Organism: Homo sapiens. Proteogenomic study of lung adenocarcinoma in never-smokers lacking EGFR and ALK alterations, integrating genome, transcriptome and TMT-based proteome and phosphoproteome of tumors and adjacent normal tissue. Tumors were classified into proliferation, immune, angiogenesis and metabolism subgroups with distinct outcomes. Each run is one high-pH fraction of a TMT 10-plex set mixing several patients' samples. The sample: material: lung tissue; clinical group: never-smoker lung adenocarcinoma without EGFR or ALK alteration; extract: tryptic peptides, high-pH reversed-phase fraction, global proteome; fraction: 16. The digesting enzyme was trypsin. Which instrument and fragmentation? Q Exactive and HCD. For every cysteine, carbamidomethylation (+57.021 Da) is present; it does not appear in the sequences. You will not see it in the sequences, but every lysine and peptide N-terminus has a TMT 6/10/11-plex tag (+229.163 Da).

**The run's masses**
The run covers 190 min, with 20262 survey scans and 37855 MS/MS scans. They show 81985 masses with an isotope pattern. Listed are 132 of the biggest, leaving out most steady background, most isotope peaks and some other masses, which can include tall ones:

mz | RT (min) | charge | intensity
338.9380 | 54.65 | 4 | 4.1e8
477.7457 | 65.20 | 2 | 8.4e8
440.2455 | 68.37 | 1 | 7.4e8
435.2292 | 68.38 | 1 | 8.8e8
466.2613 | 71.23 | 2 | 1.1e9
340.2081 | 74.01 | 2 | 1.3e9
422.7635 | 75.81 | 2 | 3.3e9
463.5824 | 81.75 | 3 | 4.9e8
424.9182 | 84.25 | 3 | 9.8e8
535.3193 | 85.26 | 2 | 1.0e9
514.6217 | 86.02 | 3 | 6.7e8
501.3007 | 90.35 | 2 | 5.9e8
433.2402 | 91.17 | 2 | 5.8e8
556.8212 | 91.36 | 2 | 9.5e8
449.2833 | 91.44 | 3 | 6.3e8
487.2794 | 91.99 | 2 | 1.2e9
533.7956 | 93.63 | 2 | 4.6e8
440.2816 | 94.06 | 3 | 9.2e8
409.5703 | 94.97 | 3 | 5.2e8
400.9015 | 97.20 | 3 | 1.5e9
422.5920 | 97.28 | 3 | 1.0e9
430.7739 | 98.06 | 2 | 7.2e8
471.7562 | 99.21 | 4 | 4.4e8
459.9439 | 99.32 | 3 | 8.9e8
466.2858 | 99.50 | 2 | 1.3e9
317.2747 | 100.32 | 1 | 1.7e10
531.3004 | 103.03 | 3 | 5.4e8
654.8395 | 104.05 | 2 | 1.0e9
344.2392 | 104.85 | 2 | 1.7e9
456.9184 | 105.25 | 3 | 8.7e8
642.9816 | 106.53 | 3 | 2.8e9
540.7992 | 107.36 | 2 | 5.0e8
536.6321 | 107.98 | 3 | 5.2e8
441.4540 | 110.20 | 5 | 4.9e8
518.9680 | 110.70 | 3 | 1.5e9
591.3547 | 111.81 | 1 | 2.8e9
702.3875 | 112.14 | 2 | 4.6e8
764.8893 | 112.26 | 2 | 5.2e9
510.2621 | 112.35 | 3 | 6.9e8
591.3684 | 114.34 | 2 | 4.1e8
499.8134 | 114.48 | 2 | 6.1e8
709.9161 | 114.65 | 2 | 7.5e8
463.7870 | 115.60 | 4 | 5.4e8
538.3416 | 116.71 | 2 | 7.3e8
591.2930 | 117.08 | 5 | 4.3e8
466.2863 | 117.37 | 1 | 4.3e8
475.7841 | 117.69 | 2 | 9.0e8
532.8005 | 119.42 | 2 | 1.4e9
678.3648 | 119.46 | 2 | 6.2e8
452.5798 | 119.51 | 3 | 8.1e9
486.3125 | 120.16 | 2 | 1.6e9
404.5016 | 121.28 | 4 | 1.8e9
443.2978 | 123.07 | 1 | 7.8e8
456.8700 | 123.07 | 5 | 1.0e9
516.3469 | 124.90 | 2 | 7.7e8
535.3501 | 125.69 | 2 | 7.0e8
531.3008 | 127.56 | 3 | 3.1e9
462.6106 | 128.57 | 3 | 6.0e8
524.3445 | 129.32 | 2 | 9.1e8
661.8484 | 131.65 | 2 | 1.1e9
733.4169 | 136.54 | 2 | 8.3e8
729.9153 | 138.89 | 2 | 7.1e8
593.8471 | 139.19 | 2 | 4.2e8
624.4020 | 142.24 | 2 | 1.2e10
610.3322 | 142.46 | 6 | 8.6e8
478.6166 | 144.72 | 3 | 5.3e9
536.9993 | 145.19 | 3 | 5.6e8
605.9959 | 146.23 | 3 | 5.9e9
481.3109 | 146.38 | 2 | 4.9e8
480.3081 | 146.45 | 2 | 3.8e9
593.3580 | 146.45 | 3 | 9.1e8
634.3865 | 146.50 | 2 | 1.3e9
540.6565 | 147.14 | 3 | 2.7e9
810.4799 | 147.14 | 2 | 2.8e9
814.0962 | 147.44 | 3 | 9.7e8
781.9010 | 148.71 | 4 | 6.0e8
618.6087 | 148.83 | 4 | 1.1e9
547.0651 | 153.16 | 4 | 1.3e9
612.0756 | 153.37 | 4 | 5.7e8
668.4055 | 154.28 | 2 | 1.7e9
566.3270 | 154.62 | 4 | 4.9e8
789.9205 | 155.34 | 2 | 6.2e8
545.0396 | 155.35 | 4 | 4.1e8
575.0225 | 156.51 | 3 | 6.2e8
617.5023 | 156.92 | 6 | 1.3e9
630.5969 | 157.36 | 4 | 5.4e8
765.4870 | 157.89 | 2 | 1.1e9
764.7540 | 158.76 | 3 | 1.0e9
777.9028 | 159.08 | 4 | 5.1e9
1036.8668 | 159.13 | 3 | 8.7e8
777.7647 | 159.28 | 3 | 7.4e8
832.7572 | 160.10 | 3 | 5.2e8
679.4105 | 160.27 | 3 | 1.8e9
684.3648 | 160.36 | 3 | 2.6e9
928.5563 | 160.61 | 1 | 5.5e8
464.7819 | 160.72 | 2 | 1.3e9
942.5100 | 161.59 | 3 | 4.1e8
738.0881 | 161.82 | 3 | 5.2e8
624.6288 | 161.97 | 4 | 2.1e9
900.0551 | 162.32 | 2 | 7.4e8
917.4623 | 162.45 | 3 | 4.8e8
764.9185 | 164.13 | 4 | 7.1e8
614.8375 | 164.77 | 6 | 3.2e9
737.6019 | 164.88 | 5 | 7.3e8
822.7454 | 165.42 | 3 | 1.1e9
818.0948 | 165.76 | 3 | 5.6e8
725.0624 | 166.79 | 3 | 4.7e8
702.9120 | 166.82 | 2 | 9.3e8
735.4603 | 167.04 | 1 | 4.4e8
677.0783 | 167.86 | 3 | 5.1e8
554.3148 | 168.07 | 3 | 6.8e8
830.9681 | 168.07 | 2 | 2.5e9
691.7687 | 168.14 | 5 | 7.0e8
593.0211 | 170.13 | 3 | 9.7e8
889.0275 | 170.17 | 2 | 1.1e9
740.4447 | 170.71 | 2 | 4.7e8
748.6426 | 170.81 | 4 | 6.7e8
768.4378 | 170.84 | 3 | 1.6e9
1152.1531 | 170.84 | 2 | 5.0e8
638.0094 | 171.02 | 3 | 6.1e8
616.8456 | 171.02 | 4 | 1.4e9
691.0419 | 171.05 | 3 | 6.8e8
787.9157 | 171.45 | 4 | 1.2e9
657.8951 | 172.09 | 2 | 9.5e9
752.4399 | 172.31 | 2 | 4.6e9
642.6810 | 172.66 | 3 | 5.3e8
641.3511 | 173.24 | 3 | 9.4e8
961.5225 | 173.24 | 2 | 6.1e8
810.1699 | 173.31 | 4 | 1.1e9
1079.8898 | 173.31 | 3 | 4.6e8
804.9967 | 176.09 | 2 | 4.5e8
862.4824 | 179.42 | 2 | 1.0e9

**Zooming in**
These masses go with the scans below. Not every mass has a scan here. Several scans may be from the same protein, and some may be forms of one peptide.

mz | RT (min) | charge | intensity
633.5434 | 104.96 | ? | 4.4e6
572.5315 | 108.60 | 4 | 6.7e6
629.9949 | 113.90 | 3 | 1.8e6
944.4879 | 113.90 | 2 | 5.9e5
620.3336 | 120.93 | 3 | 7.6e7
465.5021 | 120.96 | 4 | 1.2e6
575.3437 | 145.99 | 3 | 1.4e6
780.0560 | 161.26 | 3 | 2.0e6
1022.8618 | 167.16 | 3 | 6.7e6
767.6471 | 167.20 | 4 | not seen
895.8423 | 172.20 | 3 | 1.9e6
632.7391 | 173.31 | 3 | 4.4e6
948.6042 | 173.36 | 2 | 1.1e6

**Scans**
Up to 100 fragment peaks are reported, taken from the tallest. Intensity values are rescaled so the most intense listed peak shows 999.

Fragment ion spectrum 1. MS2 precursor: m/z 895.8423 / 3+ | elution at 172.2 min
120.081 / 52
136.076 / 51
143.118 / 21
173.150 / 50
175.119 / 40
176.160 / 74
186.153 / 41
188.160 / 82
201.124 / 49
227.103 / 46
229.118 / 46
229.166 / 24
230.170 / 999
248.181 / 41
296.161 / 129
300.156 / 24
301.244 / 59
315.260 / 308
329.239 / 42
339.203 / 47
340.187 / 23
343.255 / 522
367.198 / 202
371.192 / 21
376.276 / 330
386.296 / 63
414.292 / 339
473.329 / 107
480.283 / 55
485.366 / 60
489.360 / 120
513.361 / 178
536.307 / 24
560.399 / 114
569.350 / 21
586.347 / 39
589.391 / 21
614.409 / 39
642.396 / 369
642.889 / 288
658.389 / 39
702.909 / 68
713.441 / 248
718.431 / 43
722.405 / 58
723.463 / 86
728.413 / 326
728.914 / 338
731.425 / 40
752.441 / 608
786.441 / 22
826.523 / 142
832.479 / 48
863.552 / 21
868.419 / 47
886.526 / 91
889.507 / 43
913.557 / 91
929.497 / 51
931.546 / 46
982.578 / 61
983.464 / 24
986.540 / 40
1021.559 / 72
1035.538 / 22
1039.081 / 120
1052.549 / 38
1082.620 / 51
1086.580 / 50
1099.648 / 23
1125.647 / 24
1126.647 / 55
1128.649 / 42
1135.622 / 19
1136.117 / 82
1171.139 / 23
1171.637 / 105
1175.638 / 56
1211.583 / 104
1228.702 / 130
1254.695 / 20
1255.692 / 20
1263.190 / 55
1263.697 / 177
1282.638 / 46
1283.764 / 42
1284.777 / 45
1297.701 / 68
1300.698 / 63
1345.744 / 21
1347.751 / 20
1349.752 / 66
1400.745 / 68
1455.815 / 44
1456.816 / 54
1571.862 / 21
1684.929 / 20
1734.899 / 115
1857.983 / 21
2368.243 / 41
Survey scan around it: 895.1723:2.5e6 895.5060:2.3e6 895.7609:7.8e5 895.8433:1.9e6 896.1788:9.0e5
Matched peaks: y1 +K = 376.276 | y2 +L = 489.360 | y3 +A = 560.399 | y4 +Y = 723.463 | y5 +Y = 886.526 | y7 +GR = 1099.648 | y9 +LA = 1283.764 | y11 +GD = 1455.815 | y11 2+ = 728.413 | y15 = 1857.983 | y15 2+ = 929.497 | y17 2+ +AL = 1021.559 | y19 2+ +VE = 1135.622 | y20 2+ +A = 1171.139 | b1 +L = 343.255 | b2 +A = 414.292 | b3 +V = 513.361 | b4 +E = 642.396 | b5 +A = 713.441 | b6 +L = 826.523 | b7 +S = 913.557 | b10 +SLD = 1228.702 | b12 +GD = 1400.745 | y7-NH3 = 1082.620 | b8-H2O = 982.578 | a1 = 315.260 | a2 = 386.296 | a3 = 485.366 | a4 = 614.409 | prec-NH3 3+ = 889.507 | internal-LS = 201.124 | internal-VE = 229.118 | internal-AVE = 300.156 | internal-AVEA = 371.192 | imm(Y) = 136.076 | whole tag = 230.170 | y11 2+ isotope = 728.914 | y19 2+ isotope = 1136.117 | y20 2+ isotope = 1171.637 | y9 isotope = 1284.777 | y11 isotope = 1456.816
Peptide matches:
- LAVEALSSLDGDLAGRYYALK as its M+2 isotope - 99%

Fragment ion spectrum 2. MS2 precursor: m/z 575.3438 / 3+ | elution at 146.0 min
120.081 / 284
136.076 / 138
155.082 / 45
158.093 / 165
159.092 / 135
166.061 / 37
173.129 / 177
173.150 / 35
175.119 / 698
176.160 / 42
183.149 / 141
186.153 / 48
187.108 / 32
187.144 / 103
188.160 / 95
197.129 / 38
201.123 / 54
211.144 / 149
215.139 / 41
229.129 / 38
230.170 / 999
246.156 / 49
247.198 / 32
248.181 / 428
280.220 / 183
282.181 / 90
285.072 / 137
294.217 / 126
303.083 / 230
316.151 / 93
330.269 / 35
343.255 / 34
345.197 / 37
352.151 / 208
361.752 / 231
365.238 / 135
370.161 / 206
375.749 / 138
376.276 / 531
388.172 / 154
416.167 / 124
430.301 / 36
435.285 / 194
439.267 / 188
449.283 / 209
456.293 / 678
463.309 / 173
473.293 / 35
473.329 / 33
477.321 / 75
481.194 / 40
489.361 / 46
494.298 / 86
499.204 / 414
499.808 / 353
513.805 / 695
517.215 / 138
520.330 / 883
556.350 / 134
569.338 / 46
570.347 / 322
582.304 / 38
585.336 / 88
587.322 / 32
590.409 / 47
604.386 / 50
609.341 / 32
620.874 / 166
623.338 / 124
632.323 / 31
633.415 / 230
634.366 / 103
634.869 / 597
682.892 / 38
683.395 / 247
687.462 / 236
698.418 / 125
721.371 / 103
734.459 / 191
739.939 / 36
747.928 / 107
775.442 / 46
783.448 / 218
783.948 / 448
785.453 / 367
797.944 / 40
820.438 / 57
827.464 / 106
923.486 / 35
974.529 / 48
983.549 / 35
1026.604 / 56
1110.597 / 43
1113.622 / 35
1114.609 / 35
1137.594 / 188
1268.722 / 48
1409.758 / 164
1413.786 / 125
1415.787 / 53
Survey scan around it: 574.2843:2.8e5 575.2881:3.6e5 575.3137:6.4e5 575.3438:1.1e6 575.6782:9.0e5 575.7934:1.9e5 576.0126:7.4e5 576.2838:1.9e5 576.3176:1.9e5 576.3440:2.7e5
Matched peaks: y1 +R = 175.119 | y2 +A = 246.156 | y4 +PL = 456.293 | y5 +E = 585.336 | y6 +L = 698.418 | y7 +E = 827.464 | y8 +F = 974.529 | y9 +Y = 1137.594 | b1 2+ +K = 294.217 | b2 2+ +Y = 375.749 | b3 2+ +F = 449.283 | b4 +E = 1026.604 | b4 2+ = 513.805 | b5 2+ +L = 570.347 | b6 +E = 1268.722 | b6 2+ = 634.869 | b7 2+ +P = 683.395 | b8 2+ +L = 739.939 | y1-NH3 = 158.093 | y2-NH3 = 229.129 | y4-NH3 = 439.267 | prec-H2O 3+ = 569.338 | internal-PLA = 282.181 | imm(F) = 120.081 | imm(Y) = 136.076 | whole tag = 230.170
Peptide matches:
- KYFELEPLAR - 99%

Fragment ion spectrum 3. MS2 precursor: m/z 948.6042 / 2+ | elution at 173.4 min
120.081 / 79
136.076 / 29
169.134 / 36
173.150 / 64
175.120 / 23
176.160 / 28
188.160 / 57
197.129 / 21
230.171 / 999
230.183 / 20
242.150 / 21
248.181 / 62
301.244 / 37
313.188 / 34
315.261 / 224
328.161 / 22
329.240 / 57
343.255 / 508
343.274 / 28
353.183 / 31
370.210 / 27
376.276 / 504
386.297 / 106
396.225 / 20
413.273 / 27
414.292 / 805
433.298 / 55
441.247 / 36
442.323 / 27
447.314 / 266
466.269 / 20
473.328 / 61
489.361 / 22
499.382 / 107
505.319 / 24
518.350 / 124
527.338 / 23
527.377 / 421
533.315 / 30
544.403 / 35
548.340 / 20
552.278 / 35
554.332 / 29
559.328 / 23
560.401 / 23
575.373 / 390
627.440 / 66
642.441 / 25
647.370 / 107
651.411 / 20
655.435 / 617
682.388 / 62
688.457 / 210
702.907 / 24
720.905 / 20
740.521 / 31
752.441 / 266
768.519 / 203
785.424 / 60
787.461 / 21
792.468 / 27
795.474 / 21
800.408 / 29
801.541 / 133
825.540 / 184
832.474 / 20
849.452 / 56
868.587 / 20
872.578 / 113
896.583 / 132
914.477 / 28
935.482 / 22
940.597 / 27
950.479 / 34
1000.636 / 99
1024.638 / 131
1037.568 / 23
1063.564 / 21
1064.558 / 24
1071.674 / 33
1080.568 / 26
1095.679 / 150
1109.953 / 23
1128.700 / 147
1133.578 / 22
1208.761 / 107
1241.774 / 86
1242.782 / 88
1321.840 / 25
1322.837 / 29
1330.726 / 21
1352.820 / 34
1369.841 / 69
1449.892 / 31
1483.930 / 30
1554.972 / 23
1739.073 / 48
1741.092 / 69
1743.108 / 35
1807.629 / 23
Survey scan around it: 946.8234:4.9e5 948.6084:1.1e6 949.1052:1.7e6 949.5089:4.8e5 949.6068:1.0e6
Matched peaks: y1 +K = 376.276 | y2 +A = 447.314 | y3 +A = 518.350 | y4 +G = 575.373 | y5 +L = 688.457 | y6 +L = 801.541 | y7 +A = 872.578 | y8 +Q = 1000.636 | y9 +A = 1071.674 | y10 +G = 1128.700 | y11 +L = 1241.774 | y12 +Q = 1369.841 | b1 +L = 343.255 | b2 +A = 414.292 | b3 +I = 527.377 | b4 +Q = 655.435 | b5 +L = 768.519 | b6 +G = 825.540 | b7 +A = 896.583 | b8 +Q = 1024.638 | b9 +A = 1095.679 | b10 +L = 1208.761 | b11 +L = 1321.840 | b13 +GA = 1449.892 | y12-NH3 = 1352.820 | a1 = 315.261 | a2 = 386.297 | a3 = 499.382 | a4 = 627.440 | a5 = 740.521 | a7 = 868.587 | internal-IQ = 242.150 | internal-AIQ = 313.188 | internal-GAQA = 328.161 | internal-QLGA = 370.210 | whole tag = 230.171 | y11 isotope = 1242.782 | b11 isotope = 1322.837
Peptide matches:
- LAIQLGAQALLGAAK - 99%

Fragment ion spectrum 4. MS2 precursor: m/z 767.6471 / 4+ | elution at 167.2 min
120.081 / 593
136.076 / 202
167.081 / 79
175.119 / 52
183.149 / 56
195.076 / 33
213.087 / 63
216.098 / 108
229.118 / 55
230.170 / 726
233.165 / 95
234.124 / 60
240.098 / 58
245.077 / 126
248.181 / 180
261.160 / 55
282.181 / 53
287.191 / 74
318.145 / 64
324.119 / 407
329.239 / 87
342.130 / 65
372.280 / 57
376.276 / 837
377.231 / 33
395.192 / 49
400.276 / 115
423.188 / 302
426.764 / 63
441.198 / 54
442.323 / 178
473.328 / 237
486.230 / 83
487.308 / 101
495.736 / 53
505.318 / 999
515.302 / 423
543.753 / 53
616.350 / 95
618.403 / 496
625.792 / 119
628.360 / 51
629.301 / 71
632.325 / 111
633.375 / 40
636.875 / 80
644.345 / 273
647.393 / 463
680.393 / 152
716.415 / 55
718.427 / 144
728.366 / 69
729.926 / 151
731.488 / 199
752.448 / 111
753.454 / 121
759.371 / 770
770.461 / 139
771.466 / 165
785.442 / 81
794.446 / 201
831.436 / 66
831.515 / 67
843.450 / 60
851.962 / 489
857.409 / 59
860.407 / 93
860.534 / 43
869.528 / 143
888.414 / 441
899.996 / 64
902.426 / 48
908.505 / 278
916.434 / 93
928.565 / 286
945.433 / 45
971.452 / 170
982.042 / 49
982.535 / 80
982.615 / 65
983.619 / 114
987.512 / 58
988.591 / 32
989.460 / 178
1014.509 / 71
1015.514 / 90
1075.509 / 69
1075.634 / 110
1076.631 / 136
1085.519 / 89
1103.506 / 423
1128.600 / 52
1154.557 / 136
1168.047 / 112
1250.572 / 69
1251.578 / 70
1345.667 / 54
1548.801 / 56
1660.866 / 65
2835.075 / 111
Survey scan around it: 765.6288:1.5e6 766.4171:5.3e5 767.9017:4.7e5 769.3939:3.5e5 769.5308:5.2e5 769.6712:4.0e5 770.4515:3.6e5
Matched peaks: y1 +K = 376.276 | y2 +E = 505.318 | y3 +I = 618.403 | y4 +L = 731.488 | y5 +E = 860.534 | y6 +Q = 988.591 | y8 2+ +RQ = 636.875 | y9 2+ +S = 680.393 | y10 2+ +V = 729.926 | y11 2+ +E = 794.446 | y12 2+ +D = 851.962 | y13 2+ +L = 908.505 | y14 2+ +F = 982.042 | b1 +G = 287.191 | b2 +L = 400.276 | b3 +D = 515.302 | b4 +E = 644.345 | b5 +D = 759.371 | b6 +E = 888.414 | b7 +T = 989.460 | b8 +N = 1103.506 | b9 +F = 1250.572 | b18 2+ = 1168.047 | y8-NH3 2+ = 628.360 | y11-H2O 2+ = 785.442 | y12-NH3 2+ = 843.450 | y13-NH3 2+ = 899.996 | b7-H2O = 971.452 | a2 = 372.280 | a3 = 487.308 | a4 = 616.350 | a8 = 1075.509 | internal-TN = 216.098 | internal-LD = 229.118 | internal-FL-CO = 233.165 | internal-DE = 245.077 | internal-FL = 261.160 | imm(F) = 120.081 | whole tag = 230.170 | y14 2+ isotope = 982.535 | b9 isotope = 1251.578
Peptide matches:
- GLDEDETNFLDEVSRQQELIEK as its M+2 isotope - 99%

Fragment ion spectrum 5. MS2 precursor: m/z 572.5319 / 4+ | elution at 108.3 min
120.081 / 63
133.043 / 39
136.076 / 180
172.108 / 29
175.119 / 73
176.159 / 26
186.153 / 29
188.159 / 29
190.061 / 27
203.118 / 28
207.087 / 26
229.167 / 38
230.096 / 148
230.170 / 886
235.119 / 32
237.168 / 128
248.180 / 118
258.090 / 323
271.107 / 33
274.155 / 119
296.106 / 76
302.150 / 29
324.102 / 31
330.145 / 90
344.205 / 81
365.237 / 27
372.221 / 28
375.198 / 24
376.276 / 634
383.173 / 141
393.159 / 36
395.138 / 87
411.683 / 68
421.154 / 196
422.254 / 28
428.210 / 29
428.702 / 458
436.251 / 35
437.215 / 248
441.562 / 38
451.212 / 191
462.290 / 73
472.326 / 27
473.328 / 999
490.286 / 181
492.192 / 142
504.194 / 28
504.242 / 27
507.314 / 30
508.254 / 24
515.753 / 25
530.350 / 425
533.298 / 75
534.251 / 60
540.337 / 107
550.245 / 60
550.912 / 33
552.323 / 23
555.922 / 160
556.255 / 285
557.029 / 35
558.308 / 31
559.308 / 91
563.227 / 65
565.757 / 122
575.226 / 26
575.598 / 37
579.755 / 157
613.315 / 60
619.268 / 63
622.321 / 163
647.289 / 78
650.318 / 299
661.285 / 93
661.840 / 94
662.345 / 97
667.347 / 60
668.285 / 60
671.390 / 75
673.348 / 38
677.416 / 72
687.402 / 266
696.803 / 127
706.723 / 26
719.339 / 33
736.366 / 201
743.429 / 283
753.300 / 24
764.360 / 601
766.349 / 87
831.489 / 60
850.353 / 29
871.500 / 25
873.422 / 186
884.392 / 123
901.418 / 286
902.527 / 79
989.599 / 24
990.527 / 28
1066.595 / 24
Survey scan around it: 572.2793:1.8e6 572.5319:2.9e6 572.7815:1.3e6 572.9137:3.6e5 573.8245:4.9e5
Matched peaks: y1 +K = 376.276 | y2 +P = 473.328 | y2 2+ = 237.168 | y3 +G = 530.350 | y4 +F = 677.416 | b2 +PY = 490.286 | b3 +C = 650.318 | b4 +N = 764.360 | b5 +H = 901.418 | b5 2+ = 451.212 | b7 2+ +PC = 579.755 | b8 2+ +Y = 661.285 | b9 2+ +A = 696.803 | y6-CH4SO = 831.489 | y7-CH4SO = 902.527 | b5-NH3 = 884.392 | a2 = 462.290 | a3 = 622.321 | a4 = 736.366 | a5 = 873.422 | internal-FGP = 302.150 | internal-CYA = 395.138 | internal-PCY = 421.154 | internal-PCYA = 492.192 | internal-PCYAA = 563.227 | imm(F) = 120.081 | imm(C(cam)) = 133.043 | imm(Y) = 136.076 | whole tag = 230.170
Peptide matches:
- PYCNHPCYAAM[+15.9949]FGPK - 90%

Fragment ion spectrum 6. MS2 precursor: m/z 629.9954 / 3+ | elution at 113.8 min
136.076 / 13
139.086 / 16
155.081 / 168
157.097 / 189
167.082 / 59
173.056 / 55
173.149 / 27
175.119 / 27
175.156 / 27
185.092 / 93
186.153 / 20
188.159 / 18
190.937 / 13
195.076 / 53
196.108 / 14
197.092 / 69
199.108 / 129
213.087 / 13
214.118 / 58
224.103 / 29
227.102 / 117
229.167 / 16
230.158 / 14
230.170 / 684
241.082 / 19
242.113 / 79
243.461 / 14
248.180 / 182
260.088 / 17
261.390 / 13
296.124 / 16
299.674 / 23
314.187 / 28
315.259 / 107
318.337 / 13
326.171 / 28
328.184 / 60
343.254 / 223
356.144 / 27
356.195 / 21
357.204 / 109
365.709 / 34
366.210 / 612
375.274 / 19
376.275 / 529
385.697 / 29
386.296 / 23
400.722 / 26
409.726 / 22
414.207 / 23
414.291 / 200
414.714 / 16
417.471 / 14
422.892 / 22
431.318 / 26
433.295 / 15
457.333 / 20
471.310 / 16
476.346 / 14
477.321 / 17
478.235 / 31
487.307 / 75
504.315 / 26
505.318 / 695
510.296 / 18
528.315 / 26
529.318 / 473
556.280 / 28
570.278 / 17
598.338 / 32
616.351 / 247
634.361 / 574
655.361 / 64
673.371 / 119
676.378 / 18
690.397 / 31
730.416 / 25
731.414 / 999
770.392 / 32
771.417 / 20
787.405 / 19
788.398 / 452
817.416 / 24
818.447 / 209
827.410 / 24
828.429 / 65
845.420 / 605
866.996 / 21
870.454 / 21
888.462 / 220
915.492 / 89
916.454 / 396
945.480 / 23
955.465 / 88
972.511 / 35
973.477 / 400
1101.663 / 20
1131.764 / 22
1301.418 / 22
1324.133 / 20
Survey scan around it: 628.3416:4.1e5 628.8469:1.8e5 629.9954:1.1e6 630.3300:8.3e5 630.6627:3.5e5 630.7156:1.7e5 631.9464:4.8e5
Matched peaks: y1 +K = 376.275 | y2 +E = 505.318 | y3 +E = 634.361 | y4 +P = 731.414 | y4 2+ = 366.210 | y5 +S = 818.447 | y5 2+ = 409.726 | y6 +P = 915.492 | y7 +G = 972.511 | b1 +L = 343.254 | b2 +A = 414.291 | b3 +D = 529.318 | b4 +S = 616.351 | b5 +G = 673.371 | b6 +D = 788.398 | b7 +G = 845.420 | b8 +A = 916.454 | b9 +G = 973.477 | y2-H2O = 487.307 | y4-H2O 2+ = 357.204 | y5-H2O 2+ = 400.722 | b4-H2O = 598.338 | b5-H2O = 655.361 | b6-H2O = 770.392 | b7-H2O = 827.410 | b9-H2O = 955.465 | a1 = 315.259 | a2 = 386.296 | a8 = 888.462 | a9 = 945.480 | internal-GP = 155.081 | internal-PS-CO = 157.097 | internal-PS-H2O = 167.082 | internal-GD = 173.056 | internal-PS = 185.092 | internal-PE-CO = 199.108 | internal-GPS-H2O = 224.103 | internal-PE = 227.102 | internal-GPS = 242.113 | internal-DSG = 260.088 | internal-PEE = 356.144 | whole tag = 230.170
Peptide matches:
- LADSGDGAGPSPEEK - 99%

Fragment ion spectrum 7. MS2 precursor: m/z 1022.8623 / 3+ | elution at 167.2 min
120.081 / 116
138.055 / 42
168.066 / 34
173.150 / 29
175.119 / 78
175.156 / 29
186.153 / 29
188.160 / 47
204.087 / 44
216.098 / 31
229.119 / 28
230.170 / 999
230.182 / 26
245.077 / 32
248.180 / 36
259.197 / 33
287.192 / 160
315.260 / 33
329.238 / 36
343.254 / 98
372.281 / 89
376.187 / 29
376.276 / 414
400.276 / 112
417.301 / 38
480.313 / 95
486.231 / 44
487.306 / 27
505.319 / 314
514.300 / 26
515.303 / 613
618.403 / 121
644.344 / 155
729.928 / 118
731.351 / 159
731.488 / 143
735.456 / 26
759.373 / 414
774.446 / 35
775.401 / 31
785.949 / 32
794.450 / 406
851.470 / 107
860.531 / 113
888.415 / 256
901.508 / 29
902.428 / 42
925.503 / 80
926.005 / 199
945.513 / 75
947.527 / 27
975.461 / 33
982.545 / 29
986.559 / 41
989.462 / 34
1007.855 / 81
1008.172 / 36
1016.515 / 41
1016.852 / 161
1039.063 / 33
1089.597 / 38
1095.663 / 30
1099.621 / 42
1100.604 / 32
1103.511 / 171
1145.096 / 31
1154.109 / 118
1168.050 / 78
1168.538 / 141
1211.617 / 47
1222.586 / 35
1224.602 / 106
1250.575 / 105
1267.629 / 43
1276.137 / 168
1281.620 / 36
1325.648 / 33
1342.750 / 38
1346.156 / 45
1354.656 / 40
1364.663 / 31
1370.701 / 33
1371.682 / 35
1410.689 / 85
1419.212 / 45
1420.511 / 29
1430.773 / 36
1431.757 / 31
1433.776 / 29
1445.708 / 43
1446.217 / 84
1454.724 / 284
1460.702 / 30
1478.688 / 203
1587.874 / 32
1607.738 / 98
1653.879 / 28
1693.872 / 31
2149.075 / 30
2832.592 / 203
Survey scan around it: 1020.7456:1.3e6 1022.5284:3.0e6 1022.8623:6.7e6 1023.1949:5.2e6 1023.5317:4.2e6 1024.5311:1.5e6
Matched peaks: y1 +K = 376.276 | y2 +E = 505.319 | y3 +I = 618.403 | y4 +L = 731.488 | y5 +E = 860.531 | y10 2+ = 729.928 | y11 2+ +E = 794.450 | y15 2+ = 1039.063 | y17 2+ +ET = 1154.109 | y18 2+ +D = 1211.617 | y19 2+ +E = 1276.137 | b1 +G = 287.192 | b2 +L = 400.276 | b3 +D = 515.303 | b4 +E = 644.344 | b5 +D = 759.373 | b6 +E = 888.415 | b7 +T = 989.462 | b8 +N = 1103.511 | b9 +F = 1250.575 | b11 +LD = 1478.688 | b12 +E = 1607.738 | b15 2+ +VSR = 975.461 | b18 2+ +QQE = 1168.050 | b19 2+ +L = 1224.602 | y7-NH3 = 1099.621 | y9-NH3 = 1342.750 | y17-H2O 2+ = 1145.096 | y19-NH3 2+ = 1267.629 | a1 = 259.197 | a2 = 372.281 | a3 = 487.306 | a9 = 1222.586 | prec-H2O 3+ = 1016.515 | prec-NH3 3+ = 1016.852 | internal-TN = 216.098 | internal-LD = 229.119 | internal-DE = 245.077 | internal-FLD = 376.187 | imm(F) = 120.081 | whole tag = 230.170
Peptide matches:
- GLDEDETNFLDEVSRQQELIEK as its M+1 isotope - 99%

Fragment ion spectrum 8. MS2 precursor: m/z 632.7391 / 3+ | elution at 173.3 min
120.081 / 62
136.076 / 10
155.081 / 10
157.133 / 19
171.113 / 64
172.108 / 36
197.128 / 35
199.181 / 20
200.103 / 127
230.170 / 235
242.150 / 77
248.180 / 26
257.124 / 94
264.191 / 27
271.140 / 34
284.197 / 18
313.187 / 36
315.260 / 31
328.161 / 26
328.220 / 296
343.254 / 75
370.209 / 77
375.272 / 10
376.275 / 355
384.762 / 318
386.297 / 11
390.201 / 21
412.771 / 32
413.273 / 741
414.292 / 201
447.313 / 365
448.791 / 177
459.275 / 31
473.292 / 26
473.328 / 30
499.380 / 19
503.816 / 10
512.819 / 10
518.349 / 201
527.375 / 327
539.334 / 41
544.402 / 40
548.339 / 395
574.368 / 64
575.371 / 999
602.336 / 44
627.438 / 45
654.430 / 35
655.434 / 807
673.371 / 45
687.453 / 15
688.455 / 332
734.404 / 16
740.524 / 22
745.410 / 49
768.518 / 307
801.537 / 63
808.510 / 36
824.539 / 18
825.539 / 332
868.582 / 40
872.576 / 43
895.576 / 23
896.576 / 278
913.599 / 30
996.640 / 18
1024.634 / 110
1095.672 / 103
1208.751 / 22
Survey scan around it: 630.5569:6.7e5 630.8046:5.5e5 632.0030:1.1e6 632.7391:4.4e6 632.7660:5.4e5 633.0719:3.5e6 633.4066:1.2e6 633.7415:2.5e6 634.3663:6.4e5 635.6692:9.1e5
Same neutral mass as scan 3, at another charge and at about the same time. The peaks in common include that scan's b10, y1, y2, y3, y4, y5, y6 and y7.
Matched peaks: y1 +K = 376.275 | y2 +A = 447.313 | y3 +A = 518.349 | y4 +G = 575.371 | y5 +L = 688.455 | y6 +L = 801.537 | y7 +A = 872.576 | b1 +L = 343.254 | b2 +A = 414.292 | b3 +I = 527.375 | b4 +Q = 655.434 | b5 +L = 768.518 | b6 +G = 825.539 | b7 +A = 896.576 | b8 +Q = 1024.634 | b9 +A = 1095.672 | b10 +L = 1208.751 | b6-NH3 = 808.510 | a1 = 315.260 | a2 = 386.297 | a3 = 499.380 | a4 = 627.438 | a5 = 740.524 | a7 = 868.582 | a8 = 996.640 | internal-LG = 171.113 | internal-AQ-CO = 172.108 | internal-AQ = 200.103 | internal-IQ = 242.150 | internal-GAQ = 257.124 | internal-AQA = 271.140 | internal-LLG = 284.197 | internal-AIQ = 313.187 | internal-GAQA = 328.161 | internal-QLGA = 370.209 | whole tag = 230.170
Peptide matches:
- LAIQLGAQALLGAAK - 99%

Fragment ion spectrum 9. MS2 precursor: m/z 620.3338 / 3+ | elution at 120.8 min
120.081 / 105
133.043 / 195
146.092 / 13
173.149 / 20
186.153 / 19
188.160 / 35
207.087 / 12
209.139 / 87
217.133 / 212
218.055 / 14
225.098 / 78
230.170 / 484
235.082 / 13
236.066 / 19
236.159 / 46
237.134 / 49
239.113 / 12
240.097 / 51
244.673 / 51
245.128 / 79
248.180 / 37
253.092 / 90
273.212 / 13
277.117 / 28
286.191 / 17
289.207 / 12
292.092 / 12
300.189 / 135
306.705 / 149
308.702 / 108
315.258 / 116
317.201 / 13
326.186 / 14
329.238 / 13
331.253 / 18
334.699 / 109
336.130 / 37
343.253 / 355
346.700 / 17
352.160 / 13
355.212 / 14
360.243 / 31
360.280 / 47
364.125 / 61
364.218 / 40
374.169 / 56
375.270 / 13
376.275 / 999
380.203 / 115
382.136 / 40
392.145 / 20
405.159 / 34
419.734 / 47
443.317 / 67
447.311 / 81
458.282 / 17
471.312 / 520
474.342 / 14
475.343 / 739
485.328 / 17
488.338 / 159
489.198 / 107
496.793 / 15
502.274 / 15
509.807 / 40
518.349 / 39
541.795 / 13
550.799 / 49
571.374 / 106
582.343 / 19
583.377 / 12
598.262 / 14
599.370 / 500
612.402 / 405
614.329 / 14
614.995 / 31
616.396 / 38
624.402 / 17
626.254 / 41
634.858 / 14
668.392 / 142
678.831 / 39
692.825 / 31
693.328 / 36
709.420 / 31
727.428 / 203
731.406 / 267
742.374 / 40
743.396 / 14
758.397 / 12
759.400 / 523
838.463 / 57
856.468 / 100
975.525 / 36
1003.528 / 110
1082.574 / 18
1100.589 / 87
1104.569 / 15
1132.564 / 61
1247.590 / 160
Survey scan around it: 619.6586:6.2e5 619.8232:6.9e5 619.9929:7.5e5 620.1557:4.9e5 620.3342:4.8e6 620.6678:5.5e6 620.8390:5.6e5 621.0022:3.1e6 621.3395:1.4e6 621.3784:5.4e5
Matched peaks: y1 +K = 376.275 | y2 +V = 475.343 | y3 +H = 612.402 | y3 2+ = 306.705 | y4 +D = 727.428 | y4 2+ = 364.218 | y6 2+ +FE = 502.274 | y7 +P = 1100.589 | y7 2+ = 550.799 | b1 +L = 343.253 | b2 +Q = 471.312 | b3 +Q = 599.370 | b4 +C = 759.400 | b6 +PF = 1003.528 | b7 +E = 1132.564 | b8 +D = 1247.590 | b9 2+ +H = 692.825 | y4-H2O = 709.420 | y4-H2O 2+ = 355.212 | y5-H2O = 838.463 | y5-H2O 2+ = 419.734 | y7-H2O = 1082.574 | y7-H2O 2+ = 541.795 | b3-NH3 = 582.343 | a1 = 315.258 | a2 = 443.317 | a3 = 571.374 | a4 = 731.406 | a6 = 975.525 | a7 = 1104.569 | prec-H2O 3+ = 614.329 | internal-HV-CO = 209.139 | internal-PF-CO = 217.133 | internal-DH-CO = 225.098 | internal-HV = 237.134 | internal-PF = 245.128 | internal-DH = 253.092 | internal-FE = 277.117 | internal-DHV = 352.160 | internal-EDH-H2O = 364.125 | internal-PFE = 374.169 | internal-EDH = 382.136 | internal-FED = 392.145 | internal-CPF = 405.159 | internal-PFED = 489.198 | internal-PFEDH = 626.254 | imm(F) = 120.081 | imm(C(cam)) = 133.043 | whole tag = 230.170 | b9 2+ isotope = 693.328
Peptide matches:
- LQQCPFEDHVK - 99%

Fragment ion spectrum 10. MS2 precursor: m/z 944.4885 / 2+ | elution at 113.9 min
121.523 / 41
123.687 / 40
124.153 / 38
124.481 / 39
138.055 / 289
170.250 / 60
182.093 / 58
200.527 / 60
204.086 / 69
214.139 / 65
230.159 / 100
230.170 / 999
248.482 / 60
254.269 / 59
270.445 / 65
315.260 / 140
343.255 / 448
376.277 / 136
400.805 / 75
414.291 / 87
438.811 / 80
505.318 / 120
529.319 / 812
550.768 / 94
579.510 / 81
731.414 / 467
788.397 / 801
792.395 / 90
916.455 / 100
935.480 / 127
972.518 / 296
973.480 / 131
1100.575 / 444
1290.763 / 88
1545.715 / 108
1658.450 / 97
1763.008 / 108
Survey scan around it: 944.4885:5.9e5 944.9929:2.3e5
The same neutral mass as scan 6, in a different charge state and at about the same time. Shared peaks include that scan's b3, b6, b8, b9, y1, y2, y4 and y7.
Matched peaks: y1 +K = 376.277 | y2 +E = 505.318 | y4 +PE = 731.414 | y7 +GPS = 972.518 | y9 +GA = 1100.575 | y14 = 1545.715 | b1 +L = 343.255 | b2 +A = 414.291 | b3 +D = 529.319 | b6 +SGD = 788.397 | b8 +GA = 916.455 | b9 +G = 973.480 | a1 = 315.260 | prec-H2O 2+ = 935.480 | whole tag = 230.170
Peptide matches:
- LADSGDGAGPSPEEK - 99%

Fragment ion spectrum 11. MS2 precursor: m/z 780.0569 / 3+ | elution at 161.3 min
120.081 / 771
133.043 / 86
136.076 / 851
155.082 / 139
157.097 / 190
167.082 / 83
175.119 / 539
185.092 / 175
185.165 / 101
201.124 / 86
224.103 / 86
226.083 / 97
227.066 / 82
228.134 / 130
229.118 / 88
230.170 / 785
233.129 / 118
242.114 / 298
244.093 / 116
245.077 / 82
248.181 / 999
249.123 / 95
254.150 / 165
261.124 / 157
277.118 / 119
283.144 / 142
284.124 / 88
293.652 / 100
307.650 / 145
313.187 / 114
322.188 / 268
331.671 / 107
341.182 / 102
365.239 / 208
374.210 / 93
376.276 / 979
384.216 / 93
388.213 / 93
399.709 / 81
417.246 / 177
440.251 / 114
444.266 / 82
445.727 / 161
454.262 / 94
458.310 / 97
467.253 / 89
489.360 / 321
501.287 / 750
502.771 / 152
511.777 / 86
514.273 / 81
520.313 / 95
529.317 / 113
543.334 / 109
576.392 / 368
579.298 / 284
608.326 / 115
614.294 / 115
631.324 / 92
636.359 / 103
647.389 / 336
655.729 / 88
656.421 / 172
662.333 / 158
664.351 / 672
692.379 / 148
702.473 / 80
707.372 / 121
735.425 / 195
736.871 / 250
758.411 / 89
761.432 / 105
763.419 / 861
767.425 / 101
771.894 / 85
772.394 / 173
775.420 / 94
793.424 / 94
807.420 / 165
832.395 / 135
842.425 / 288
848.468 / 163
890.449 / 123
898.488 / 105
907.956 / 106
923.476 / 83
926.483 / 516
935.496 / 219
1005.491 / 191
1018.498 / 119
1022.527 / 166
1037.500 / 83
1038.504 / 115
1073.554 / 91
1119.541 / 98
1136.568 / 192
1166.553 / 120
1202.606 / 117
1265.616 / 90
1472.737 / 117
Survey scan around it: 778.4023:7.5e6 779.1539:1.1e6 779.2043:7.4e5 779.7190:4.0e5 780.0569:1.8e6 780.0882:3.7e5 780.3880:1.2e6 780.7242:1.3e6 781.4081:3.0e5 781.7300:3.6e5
Matched peaks: y1 +R = 175.119 | y5 = 647.389 | y6 +N = 761.432 | y7 +S = 848.468 | y8 +S = 935.496 | y9 +S = 1022.527 | y10 +N = 1136.568 | y11 +E = 1265.616 | b3 +VGD = 501.287 | b4 +Y = 664.351 | b5 +V = 763.419 | b6 +Y = 926.483 | b7 +F = 1073.554 | b8 +E = 1202.606 | y10-NH3 = 1119.541 | a4 = 636.359 | a5 = 735.425 | a6 = 898.488 | internal-PYL = 374.210 | imm(F) = 120.081 | imm(Y) = 136.076 | whole tag = 230.170
Peptide matches:
- VGDYVYFENSSSNPYLVR - 99%

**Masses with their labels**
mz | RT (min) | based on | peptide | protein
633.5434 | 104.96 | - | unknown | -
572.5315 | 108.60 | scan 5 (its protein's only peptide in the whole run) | PYCNHPCYAAM[+15.9949]FGPK | CRIP1 (rests on one peptide)
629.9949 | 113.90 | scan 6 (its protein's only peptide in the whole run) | LADSGDGAGPSPEEK | GPKOW (rests on one peptide)
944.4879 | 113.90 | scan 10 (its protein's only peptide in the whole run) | LADSGDGAGPSPEEK | GPKOW (rests on one peptide)
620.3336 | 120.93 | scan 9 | LQQCPFEDHVK | ALB
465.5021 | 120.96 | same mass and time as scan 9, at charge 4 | LQQCPFEDHVK | ALB
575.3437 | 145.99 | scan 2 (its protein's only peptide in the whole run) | KYFELEPLAR | ARL15 (rests on one peptide)
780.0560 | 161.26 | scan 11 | VGDYVYFENSSSNPYLVR | MTA2
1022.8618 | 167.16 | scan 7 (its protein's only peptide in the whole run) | GLDEDETNFLDEVSRQQELIEK as its M+1 isotope | PSME3IP1 (rests on one peptide)
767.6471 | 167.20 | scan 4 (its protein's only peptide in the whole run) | GLDEDETNFLDEVSRQQELIEK as its M+2 isotope | PSME3IP1 (rests on one peptide)
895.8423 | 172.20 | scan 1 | LAVEALSSLDGDLAGRYYALK as its M+2 isotope | CKB
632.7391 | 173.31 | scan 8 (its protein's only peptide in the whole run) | LAIQLGAQALLGAAK | PYCR2 (rests on one peptide)
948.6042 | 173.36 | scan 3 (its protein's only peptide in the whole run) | LAIQLGAQALLGAAK | PYCR2 (rests on one peptide)